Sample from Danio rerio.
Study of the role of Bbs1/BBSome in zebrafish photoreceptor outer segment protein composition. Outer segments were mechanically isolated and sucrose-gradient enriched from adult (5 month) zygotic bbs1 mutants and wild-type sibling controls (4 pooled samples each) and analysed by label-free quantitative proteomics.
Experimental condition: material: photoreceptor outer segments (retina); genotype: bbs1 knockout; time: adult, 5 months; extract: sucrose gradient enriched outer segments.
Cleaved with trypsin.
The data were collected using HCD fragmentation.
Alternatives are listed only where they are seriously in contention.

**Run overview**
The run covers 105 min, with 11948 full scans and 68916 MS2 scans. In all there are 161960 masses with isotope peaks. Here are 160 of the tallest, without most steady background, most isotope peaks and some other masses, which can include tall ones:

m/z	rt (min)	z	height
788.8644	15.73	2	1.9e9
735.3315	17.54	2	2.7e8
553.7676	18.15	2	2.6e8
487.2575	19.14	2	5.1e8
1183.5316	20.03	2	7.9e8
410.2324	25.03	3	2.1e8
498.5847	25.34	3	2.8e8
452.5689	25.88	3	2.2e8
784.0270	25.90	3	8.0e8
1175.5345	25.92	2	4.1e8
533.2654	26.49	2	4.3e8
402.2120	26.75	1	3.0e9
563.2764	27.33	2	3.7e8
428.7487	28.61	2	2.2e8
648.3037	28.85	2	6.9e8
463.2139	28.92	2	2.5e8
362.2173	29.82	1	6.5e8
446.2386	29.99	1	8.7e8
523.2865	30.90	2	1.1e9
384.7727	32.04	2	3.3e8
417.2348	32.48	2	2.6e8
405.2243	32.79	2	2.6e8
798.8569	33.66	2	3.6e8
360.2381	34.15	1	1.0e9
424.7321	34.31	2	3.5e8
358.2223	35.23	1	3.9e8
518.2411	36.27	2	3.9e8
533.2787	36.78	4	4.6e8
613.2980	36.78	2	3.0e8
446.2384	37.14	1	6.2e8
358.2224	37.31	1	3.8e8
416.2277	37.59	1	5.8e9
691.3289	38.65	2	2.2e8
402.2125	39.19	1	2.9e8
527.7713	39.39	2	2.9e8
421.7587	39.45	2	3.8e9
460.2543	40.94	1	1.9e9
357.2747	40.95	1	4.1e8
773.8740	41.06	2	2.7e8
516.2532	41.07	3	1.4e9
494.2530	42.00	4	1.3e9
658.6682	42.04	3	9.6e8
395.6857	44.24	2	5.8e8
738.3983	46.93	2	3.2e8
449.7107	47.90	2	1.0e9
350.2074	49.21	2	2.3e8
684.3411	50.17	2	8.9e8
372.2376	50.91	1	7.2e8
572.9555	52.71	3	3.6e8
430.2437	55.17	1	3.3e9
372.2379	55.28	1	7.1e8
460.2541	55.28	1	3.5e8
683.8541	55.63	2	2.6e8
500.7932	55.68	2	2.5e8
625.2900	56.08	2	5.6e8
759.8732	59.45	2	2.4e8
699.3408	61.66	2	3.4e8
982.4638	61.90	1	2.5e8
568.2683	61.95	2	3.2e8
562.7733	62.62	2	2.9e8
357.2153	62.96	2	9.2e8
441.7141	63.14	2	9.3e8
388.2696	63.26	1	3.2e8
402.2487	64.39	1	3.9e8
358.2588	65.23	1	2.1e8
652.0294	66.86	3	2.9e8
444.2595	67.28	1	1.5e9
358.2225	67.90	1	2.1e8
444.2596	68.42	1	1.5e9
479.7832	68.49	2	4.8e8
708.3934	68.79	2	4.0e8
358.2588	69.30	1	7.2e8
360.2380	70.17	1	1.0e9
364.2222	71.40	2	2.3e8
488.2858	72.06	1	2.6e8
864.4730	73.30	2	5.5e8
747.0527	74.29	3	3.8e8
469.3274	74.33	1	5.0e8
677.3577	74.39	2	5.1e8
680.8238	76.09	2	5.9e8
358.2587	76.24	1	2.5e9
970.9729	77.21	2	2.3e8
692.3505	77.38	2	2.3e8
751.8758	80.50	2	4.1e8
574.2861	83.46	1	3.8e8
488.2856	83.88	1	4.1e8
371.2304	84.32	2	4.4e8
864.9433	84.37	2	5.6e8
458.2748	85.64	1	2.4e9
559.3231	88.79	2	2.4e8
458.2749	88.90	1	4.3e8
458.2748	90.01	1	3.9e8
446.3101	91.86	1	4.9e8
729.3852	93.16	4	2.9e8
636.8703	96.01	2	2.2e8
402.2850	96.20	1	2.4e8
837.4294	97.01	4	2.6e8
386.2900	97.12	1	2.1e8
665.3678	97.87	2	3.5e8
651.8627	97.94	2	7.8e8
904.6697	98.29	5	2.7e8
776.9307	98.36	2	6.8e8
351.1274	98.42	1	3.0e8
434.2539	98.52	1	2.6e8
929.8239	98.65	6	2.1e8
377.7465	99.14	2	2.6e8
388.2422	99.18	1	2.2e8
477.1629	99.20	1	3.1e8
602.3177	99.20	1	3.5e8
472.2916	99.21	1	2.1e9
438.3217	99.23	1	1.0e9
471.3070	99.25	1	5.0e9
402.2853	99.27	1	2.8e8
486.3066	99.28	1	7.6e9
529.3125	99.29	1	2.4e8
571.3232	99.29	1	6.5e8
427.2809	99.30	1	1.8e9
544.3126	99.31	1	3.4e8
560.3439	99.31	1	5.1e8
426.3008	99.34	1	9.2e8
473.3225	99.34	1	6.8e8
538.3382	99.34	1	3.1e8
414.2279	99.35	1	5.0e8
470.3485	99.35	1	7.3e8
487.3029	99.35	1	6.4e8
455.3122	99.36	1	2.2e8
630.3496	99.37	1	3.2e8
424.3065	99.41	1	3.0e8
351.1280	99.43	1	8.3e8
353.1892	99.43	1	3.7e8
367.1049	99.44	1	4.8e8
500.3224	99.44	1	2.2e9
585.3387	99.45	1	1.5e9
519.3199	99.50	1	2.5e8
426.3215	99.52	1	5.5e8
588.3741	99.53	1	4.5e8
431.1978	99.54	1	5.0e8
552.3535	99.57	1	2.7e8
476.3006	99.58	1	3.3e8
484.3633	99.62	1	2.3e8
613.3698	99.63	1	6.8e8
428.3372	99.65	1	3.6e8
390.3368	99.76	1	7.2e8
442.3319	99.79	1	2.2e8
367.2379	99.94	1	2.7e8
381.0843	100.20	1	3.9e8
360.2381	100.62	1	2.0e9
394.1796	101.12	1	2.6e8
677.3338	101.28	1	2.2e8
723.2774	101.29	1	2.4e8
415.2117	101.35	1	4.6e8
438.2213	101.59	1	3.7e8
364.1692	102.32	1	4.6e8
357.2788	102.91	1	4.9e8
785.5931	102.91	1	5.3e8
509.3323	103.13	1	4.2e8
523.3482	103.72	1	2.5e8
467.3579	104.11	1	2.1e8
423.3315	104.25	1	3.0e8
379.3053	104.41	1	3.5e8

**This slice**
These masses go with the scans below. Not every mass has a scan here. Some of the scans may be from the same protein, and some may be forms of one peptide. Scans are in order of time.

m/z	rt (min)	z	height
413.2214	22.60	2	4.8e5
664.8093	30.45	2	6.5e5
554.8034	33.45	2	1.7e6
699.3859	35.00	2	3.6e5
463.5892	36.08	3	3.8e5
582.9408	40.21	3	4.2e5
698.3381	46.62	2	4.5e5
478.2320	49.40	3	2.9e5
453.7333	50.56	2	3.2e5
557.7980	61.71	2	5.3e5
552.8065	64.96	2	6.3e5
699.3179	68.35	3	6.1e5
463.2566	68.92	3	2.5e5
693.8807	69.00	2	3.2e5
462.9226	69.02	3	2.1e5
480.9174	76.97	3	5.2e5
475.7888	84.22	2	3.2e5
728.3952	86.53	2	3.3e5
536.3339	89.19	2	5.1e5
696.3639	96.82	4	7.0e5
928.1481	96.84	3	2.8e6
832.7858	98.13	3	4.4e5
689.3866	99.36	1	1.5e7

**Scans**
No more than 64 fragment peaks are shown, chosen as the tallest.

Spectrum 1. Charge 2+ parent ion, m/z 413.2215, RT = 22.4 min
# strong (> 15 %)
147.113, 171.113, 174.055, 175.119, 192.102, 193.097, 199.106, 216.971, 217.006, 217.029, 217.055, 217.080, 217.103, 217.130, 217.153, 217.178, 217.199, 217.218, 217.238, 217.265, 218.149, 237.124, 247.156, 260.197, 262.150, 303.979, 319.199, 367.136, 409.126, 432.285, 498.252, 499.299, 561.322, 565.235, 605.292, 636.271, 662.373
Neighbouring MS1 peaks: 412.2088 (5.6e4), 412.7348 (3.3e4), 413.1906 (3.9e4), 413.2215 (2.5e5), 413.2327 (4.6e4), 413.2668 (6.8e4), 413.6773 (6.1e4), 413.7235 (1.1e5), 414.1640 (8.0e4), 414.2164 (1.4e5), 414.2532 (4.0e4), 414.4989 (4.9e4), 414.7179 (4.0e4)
Assignment: YTEITAK
ID confidence: 0.99
Ions assigned: y1 at 147.11; y2 at 218.15; y3 at 319.20; y4 at 432.29; y5 at 561.32; y6 at 662.37; a2 at 237.12

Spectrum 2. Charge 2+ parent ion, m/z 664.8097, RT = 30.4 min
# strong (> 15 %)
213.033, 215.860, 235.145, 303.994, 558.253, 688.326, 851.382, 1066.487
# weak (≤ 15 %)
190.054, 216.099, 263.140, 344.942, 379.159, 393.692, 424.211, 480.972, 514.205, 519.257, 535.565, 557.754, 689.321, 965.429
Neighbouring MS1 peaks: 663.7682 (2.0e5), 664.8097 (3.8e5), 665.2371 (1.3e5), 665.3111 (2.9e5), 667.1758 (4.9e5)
Assignment: VYTNYPTEGER
ID confidence: 0.90
Ions assigned: y6 at 688.33; y7 at 851.38; y8 at 965.43; y9 at 1066.49; b2 at 263.14; a2 at 235.15; internal-YTN at 379.16

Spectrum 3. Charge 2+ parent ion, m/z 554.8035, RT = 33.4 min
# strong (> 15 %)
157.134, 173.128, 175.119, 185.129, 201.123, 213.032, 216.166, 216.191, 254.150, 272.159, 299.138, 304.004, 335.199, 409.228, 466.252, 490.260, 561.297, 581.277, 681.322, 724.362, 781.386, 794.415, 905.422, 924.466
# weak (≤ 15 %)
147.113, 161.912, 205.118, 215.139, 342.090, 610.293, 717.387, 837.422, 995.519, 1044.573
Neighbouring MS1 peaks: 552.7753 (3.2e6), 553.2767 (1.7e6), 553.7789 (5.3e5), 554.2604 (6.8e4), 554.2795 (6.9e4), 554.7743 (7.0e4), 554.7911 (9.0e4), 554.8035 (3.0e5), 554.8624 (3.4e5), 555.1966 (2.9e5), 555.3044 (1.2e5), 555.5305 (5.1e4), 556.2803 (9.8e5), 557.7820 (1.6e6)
Assignment: LASIYATQNK
ID confidence: 0.99
Ions assigned: y1 at 147.11; y4 at 490.26; y5 at 561.30; y6 at 724.36; y9 at 995.52; b2 at 185.13; b3 at 272.16; b3-H2O at 254.15; a2 at 157.13

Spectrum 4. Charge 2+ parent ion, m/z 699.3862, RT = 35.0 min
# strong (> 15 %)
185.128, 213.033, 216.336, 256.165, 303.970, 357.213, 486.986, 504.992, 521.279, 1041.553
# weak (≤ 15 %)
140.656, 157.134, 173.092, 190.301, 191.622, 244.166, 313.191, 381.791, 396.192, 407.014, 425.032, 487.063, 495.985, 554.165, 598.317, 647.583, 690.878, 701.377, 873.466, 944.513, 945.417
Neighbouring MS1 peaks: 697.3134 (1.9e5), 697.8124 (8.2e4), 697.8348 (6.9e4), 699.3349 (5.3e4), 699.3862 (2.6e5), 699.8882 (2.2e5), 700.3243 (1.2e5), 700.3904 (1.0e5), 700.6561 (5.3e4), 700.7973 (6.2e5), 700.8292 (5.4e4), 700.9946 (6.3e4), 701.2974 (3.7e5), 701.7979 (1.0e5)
Assignment: ALATPAATTGPTTPK
ID confidence: 0.99
Ions assigned: y2 at 244.17; y7 at 701.38; y9 at 873.47; y10 at 944.51; y11 at 1041.55; y11 2+ at 521.28; b2 at 185.13; b3 at 256.17; b4 at 357.21; y13-H2O 2+ at 598.32; a2 at 157.13; precursor-NH3 2+ at 690.88

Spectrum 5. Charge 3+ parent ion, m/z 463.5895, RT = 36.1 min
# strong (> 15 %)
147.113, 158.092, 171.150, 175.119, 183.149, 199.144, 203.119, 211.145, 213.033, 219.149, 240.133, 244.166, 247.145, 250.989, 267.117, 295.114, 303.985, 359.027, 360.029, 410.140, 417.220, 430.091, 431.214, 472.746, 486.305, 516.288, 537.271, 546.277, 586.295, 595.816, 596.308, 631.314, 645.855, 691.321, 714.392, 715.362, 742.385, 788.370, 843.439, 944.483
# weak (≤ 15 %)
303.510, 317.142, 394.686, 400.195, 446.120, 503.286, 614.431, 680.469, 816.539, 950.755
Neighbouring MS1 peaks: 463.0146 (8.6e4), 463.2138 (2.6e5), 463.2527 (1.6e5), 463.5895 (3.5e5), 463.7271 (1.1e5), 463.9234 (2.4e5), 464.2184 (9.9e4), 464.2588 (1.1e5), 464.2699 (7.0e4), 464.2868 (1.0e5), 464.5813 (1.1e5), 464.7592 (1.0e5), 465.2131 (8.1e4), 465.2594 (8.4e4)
Assignment: VVVFTEKPDQAR
ID confidence: 0.99
Ions assigned: y1 at 175.12; y5 at 586.30; y6 at 714.39; y7 at 843.44; y8 at 944.48; y8 2+ at 472.75; y9 2+ at 546.28; y10 2+ at 595.82; b2 at 199.14; y1-NH3 at 158.09; y9-H2O 2+ at 537.27; a2 at 171.15

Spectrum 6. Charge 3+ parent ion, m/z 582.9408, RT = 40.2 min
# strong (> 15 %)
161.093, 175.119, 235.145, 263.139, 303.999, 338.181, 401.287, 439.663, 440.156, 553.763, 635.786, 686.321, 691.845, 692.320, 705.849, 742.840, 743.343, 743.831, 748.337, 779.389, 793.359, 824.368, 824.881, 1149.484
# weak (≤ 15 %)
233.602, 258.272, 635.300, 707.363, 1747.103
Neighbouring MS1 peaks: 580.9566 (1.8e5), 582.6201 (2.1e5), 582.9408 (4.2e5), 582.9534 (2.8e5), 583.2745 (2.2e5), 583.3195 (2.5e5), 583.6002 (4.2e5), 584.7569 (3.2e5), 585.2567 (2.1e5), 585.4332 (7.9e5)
Assignment: VYTNYPTEGERFDR
ID confidence: 0.99
Ions assigned: y1 at 175.12; y6 at 779.39; y9 2+ at 553.76; y10 2+ at 635.30; y11 2+ at 692.32; y12 2+ at 742.84; y13 2+ at 824.37; b2 at 263.14; a2 at 235.15; y12 2+ iso1 at 743.34

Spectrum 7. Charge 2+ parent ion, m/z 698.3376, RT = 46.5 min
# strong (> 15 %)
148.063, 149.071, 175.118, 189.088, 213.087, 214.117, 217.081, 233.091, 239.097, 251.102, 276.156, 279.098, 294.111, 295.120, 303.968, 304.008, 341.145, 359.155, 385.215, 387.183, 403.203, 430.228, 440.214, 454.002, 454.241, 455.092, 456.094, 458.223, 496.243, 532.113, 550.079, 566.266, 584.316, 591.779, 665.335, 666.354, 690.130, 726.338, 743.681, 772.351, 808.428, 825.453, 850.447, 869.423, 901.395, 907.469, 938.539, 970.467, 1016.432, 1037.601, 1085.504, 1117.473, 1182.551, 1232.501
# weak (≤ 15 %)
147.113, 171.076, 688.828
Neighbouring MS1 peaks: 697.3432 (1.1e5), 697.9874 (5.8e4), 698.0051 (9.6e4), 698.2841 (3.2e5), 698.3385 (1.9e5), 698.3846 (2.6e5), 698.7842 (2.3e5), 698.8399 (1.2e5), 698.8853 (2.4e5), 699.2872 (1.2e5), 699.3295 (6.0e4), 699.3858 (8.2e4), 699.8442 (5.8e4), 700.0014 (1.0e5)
Assignment: VNPDTGFVYGGNR
ID confidence: 0.99
Ions assigned: y1 at 175.12; y4 at 403.20; y5 at 566.27; y6 at 665.34; y8 at 869.42; y9 at 970.47; y10 at 1085.50; y11 at 1182.55; y11 2+ at 591.78; b2 at 214.12

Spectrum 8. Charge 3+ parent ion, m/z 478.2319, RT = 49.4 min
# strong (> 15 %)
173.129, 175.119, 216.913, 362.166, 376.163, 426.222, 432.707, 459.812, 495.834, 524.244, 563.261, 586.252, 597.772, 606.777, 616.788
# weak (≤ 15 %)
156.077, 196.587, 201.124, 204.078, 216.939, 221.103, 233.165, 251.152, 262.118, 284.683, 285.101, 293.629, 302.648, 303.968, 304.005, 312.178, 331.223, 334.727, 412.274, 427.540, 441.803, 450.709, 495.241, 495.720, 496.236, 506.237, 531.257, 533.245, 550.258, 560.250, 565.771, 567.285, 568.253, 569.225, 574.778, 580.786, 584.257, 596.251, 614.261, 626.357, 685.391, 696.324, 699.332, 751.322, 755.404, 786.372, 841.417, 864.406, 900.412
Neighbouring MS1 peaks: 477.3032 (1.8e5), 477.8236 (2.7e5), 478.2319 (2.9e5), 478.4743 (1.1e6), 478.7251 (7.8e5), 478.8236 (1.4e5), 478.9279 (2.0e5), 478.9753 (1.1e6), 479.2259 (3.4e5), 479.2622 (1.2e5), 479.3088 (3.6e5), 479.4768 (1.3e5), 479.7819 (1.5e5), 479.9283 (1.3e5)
Assignment: SLIEEGGDWDRR
ID confidence: 0.70
Ions assigned: y1 at 175.12; y2 at 331.22; y8 2+ at 495.72; y9 2+ at 560.25; y10 2+ at 616.79; b2 at 201.12; y6-H2O at 786.37; a2 at 173.13
Likely co-fragmented peptide: M(+15.99)HESLHLFNSIC(+57.02)NHR, 4+, precursor 478.47. Ions: b2 at 285.10; y2 at 312.18; y3 at 426.22; y4 at 586.25; b5 at 614.26; b6 at 751.32; b7 at 864.41; y7 at 900.41

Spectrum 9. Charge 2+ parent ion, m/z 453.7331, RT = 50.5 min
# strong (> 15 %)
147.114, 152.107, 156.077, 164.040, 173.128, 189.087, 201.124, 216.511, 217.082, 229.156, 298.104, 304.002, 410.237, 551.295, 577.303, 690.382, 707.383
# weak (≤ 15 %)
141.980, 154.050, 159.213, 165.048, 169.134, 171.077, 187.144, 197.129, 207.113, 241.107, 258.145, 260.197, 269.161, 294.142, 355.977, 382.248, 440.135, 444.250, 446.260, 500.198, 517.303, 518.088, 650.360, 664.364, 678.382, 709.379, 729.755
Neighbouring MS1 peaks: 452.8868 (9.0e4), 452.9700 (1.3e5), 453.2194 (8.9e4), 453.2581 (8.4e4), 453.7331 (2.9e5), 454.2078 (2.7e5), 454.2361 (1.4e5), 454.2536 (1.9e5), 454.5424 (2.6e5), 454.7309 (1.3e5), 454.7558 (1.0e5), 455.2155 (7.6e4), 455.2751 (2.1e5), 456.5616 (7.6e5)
Assignment: SELMDAIK
ID confidence: 0.99
Ions assigned: y1 at 147.11; y2 at 260.20; y4 at 446.26; y5 at 577.30; y6 at 690.38; b2 at 217.08; a2 at 189.09

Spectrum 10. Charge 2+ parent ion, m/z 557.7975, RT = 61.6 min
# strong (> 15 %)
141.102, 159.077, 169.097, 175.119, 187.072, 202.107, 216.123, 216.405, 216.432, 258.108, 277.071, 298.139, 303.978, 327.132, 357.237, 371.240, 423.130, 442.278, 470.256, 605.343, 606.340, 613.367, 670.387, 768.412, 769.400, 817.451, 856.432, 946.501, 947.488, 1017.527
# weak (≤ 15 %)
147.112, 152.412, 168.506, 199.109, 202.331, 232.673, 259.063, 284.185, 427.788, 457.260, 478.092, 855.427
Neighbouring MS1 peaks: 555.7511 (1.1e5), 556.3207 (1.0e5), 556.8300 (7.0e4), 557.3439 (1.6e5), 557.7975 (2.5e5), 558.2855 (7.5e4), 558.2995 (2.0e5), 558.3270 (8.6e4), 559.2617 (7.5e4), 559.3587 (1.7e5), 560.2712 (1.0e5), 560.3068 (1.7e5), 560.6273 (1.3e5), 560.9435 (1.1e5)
Assignment: PAEFGPIIDR
ID confidence: 0.99
Ions assigned: y1 at 175.12; y5 at 613.37; y6 at 670.39; y7 at 817.45; y8 at 946.50; y9 at 1017.53; b2 at 169.10; b3 at 298.14; a2 at 141.10

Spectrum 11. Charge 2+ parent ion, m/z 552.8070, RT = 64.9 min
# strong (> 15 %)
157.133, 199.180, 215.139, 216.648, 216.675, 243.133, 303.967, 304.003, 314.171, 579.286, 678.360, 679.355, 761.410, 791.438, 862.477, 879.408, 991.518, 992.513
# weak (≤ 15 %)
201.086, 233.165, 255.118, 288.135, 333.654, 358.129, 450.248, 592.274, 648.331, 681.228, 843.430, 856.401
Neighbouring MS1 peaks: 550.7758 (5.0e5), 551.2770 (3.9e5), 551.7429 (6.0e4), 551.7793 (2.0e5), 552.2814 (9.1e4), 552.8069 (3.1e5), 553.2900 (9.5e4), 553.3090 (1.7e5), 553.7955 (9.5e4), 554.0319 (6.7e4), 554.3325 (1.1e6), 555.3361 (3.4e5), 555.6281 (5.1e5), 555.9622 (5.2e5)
Assignment: IEALVEQFR
ID confidence: 0.99
Ions assigned: y3 at 450.25; y4 at 579.29; y5 at 678.36; y6 at 791.44; y7 at 862.48; y8 at 991.52; b2 at 243.13; b3 at 314.17; a2 at 215.14; internal-EA at 201.09; y8 iso1 at 992.51

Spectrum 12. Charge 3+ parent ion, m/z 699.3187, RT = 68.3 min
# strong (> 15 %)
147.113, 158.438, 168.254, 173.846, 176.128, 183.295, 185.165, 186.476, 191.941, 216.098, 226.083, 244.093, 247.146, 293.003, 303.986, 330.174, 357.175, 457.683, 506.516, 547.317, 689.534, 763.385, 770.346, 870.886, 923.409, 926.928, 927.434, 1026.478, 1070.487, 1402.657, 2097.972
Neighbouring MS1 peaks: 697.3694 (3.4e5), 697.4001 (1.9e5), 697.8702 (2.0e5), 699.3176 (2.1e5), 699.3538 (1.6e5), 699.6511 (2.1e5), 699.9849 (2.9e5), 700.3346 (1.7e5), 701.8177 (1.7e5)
Assignment: NELAEHGFQFC(+57.02)TDSLEAK
ID confidence: 0.99
Ions assigned: y1 at 147.11; y5 at 547.32; y7 at 763.39; y8 at 923.41; y9 at 1070.49; y12 at 1402.66; y13 2+ at 770.35; y16 2+ at 926.93; b2 at 244.09; b3 at 357.18; b9 at 1026.48; b2-H2O at 226.08; a2 at 216.10; y16 2+ iso1 at 927.43

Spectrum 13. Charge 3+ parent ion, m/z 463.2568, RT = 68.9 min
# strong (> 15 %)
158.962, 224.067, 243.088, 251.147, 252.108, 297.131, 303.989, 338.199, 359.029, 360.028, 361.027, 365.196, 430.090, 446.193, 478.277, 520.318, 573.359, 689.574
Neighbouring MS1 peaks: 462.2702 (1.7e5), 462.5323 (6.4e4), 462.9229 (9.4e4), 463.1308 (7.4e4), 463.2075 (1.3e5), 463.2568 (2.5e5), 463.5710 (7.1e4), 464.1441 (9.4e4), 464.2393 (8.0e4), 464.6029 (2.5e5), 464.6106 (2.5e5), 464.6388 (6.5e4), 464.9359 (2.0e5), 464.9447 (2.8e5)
Assignment: NHLIQFNPLYK selected as M+1
ID confidence: 0.80
Ions assigned: y4 at 520.32; b2 at 252.11; b3 at 365.20; b4 at 478.28

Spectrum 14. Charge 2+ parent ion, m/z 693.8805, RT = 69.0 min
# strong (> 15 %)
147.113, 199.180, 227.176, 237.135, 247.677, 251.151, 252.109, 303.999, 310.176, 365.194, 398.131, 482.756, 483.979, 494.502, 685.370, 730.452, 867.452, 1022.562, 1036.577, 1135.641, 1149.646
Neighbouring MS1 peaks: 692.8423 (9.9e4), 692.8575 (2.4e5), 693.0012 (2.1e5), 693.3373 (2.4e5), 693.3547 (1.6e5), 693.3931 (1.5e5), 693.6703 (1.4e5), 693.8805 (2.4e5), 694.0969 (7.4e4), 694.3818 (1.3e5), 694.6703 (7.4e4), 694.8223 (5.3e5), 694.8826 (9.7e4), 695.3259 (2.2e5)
Assignment: NHLIQFNPLYK
ID confidence: 0.99
Ions assigned: y1 at 147.11; y2 at 310.18; y8 at 1022.56; y9 at 1135.64; b2 at 252.11; b3 at 365.19; b7 at 867.45; b8 2+ at 482.76; precursor-NH3 2+ at 685.37; internal-LI-CO at 199.18; internal-LI at 227.18; internal-HL at 251.15

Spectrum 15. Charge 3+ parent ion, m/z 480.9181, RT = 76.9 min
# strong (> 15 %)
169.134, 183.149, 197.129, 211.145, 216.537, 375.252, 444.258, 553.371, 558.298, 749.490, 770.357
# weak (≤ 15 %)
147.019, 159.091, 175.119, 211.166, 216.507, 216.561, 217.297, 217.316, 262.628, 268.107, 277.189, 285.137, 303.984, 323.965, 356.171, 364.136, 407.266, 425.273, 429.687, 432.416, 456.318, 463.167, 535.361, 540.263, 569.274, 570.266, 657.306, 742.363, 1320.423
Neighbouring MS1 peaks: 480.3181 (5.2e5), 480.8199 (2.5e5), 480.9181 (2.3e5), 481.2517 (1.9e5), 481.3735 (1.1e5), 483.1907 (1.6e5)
Assignment: FHALDWINPTAR
ID confidence: 0.90
Ions assigned: y1 at 175.12; y4 at 444.26; y5 at 558.30; b2 at 285.14; b3 at 356.17; b6 at 770.36; a6 at 742.36; Imm-W at 159.09

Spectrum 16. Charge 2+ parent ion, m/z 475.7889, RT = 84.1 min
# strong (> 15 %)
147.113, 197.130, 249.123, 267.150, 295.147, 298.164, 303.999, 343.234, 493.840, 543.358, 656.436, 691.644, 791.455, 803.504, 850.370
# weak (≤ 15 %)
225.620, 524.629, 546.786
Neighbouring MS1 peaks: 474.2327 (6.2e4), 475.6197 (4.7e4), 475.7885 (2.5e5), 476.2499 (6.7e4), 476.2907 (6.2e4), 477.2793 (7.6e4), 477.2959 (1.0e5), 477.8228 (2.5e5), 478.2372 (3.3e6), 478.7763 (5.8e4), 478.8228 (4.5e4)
Assignment: FFLTVPVK
ID confidence: 0.99
Ions assigned: y1 at 147.11; y3 at 343.23; y5 at 543.36; y6 at 656.44; y7 at 803.50; b2 at 295.15; a2 at 267.15; internal-VP at 197.13

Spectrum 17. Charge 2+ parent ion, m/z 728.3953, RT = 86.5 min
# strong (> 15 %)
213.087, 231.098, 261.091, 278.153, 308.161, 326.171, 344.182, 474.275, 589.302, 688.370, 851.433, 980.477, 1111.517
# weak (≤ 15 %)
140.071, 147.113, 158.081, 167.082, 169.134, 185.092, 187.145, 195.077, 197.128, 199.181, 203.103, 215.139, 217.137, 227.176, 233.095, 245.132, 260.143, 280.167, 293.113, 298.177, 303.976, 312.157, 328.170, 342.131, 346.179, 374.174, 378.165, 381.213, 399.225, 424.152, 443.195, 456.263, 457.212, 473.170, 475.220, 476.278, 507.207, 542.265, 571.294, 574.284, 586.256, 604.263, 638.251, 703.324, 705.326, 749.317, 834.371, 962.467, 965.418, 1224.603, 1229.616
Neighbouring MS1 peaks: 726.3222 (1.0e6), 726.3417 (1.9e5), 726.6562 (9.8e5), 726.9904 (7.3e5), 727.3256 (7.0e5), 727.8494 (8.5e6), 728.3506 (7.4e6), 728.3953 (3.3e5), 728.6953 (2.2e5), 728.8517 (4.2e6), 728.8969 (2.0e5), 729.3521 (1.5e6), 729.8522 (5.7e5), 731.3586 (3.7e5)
Assignment: ILAYSQLLESYR
ID confidence: 0.60
Ions assigned: y10 at 1229.62; b2 at 227.18; a2 at 199.18
Likely co-fragmented peptide: ETIMEYVDPVMK, 2+, precursor 727.85. Ions: y1 at 147.11; b2 at 231.10; y2 at 278.15; b3 at 344.18; y4 at 474.28; b4 at 475.22; y5 at 589.30; b5 at 604.26; y6 at 688.37; y7 at 851.43; y8 at 980.48; y9 at 1111.52; y10 at 1224.60

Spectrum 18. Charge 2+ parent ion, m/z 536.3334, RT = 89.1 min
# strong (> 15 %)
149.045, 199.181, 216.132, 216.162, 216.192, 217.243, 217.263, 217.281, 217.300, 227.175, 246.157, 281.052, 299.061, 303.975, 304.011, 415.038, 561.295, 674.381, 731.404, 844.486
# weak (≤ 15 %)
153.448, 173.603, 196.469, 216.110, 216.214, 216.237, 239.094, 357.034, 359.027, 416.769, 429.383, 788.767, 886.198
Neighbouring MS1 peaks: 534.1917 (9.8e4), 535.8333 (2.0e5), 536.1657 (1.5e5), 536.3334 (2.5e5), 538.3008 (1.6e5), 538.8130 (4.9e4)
Assignment: LLLGLSLDAR selected as M+1
ID confidence: 0.99
Ions assigned: y2 at 246.16; y5 at 561.30; y6 at 674.38; y7 at 731.40; y8 at 844.49; b2 at 227.18; a2 at 199.18

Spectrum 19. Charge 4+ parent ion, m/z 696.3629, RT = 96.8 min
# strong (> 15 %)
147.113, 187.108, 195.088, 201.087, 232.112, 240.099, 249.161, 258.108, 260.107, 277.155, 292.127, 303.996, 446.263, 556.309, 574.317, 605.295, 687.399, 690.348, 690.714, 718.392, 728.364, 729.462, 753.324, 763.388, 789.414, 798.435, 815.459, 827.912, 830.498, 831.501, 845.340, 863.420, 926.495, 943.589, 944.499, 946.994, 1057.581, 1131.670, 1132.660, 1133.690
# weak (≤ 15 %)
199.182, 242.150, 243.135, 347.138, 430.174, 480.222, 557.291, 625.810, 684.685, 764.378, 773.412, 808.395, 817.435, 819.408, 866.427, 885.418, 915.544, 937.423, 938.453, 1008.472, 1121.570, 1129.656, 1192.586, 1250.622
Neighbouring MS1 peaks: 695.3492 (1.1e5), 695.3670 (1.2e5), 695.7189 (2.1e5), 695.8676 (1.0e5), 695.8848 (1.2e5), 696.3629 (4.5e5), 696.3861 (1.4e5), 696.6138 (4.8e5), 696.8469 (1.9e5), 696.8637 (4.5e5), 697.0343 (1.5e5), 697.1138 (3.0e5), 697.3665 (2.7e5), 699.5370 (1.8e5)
Assignment: LYQEALALAHTAGDAEAIEQLQEGLK
ID confidence: 0.90
Ions assigned: y1 at 147.11; y4 at 446.26; y5 at 574.32; y6 at 687.40; y7 at 815.46; y8 at 944.50; y9 at 1057.58; b2 at 277.16; b5 at 605.30; b7 at 789.41; b15 2+ at 763.39; b16 2+ at 827.91; b17 2+ at 863.42; y5-H2O at 556.31; y5-NH3 at 557.29; y7-NH3 at 798.44; y8-H2O at 926.50; b16-NH3 2+ at 819.41; a2 at 249.16

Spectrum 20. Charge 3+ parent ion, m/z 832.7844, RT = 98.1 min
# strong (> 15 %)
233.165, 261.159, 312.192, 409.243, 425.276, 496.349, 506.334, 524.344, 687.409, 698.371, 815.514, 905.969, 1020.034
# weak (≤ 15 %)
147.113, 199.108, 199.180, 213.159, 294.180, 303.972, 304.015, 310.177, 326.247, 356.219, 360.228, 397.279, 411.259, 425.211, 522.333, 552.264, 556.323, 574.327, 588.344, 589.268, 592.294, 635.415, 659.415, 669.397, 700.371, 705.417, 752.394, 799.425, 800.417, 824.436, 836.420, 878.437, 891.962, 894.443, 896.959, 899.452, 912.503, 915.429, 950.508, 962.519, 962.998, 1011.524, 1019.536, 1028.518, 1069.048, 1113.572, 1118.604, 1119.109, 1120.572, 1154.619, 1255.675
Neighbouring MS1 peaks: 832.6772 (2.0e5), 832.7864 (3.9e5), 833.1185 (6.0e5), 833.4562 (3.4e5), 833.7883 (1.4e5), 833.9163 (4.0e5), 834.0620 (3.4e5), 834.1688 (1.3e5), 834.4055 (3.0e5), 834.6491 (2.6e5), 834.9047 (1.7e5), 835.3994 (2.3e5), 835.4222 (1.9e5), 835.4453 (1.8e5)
Assignment: LFVVNLYGPTHTLELTPPDELK
ID confidence: 0.99
Ions assigned: y1 at 147.11; y6 at 698.37; y7 at 799.43; y8 at 912.50; y10 at 1154.62; y11 at 1255.68; y15 2+ at 824.44; y16 2+ at 905.97; y17 2+ at 962.52; y18 2+ at 1019.54; y19 2+ at 1069.05; y20 2+ at 1118.60; b2 at 261.16; b3 at 360.23; y16-H2O 2+ at 896.96; b5-NH3 at 556.32; b6-NH3 at 669.40; a2 at 233.17; internal-LTP-H2O at 294.18; internal-LTP at 312.19; internal-LEL at 356.22; internal-LTPP at 409.24; internal-PPDEL at 552.26; y18 2+ iso1 at 1020.03; y20 2+ iso1 at 1119.11

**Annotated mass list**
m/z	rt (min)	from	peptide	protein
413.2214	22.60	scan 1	YTEITAK	agla
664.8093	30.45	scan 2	VYTNYPTEGER	agla
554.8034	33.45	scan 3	LASIYATQNK	ttc19
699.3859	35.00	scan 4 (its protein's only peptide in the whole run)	ALATPAATTGPTTPK	pde6hb (rests on one peptide)
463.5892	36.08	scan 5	VVVFTEKPDQAR	mrpl1
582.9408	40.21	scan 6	VYTNYPTEGERFDR	agla
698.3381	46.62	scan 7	VNPDTGFVYGGNR	agla
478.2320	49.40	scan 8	SLIEEGGDWDRR (uncertain)	psmd6, if the peptide is right
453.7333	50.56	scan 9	SELMDAIK	psmd6
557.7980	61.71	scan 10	PAEFGPIIDR	mrpl1
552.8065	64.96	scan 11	IEALVEQFR	agla
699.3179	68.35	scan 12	NELAEHGFQFC(+57.02)TDSLEAK	ttc19
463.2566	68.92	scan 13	NHLIQFNPLYK selected as M+1 (uncertain)	agla, if the peptide is right
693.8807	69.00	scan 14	NHLIQFNPLYK	agla
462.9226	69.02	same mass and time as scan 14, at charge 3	NHLIQFNPLYK	agla
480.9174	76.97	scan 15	FHALDWINPTAR	agla
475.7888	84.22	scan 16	FFLTVPVK	dpp10
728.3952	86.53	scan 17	ILAYSQLLESYR (uncertain)	psmd6, if the peptide is right
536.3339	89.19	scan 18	LLLGLSLDAR selected as M+1	ttc19
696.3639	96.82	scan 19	LYQEALALAHTAGDAEAIEQLQEGLK	ttc19
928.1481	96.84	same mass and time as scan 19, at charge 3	LYQEALALAHTAGDAEAIEQLQEGLK	ttc19
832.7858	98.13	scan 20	LFVVNLYGPTHTLELTPPDELK	dpp10
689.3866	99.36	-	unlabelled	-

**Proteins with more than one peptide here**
- Scans 1, 2, 6, 7, 11, 14 and 15: 7 peptides of Glycogen debranching enzyme isoform X2 (agla, A0AC58H2E3). These scans cover residues 45-58, 61-72, 306-314, 513-519, 866-876 and 1242-1254 of its 1533 residues. Scan 13 may belong here too.
- Scans 3, 12, 18 and 19: 4 peptides of Tetratricopeptide repeat protein 19, mitochondrial (ttc19, A4QP73). These scans cover residues 203-230, 252-261 and 358-383 of its 403 residues.
- Scans 5 and 10: 2 peptides of Large ribosomal subunit protein uL1m (mrpl1, Q5PR27). These scans cover residues 162-173 and 285-294 of its 320 residues.
- Scans 16 and 20: 2 peptides of Inactive dipeptidyl peptidase 10 isoform X2 (dpp10, A0AC58GIC8). These scans cover residues 294-315 and 384-391 of its 796 residues.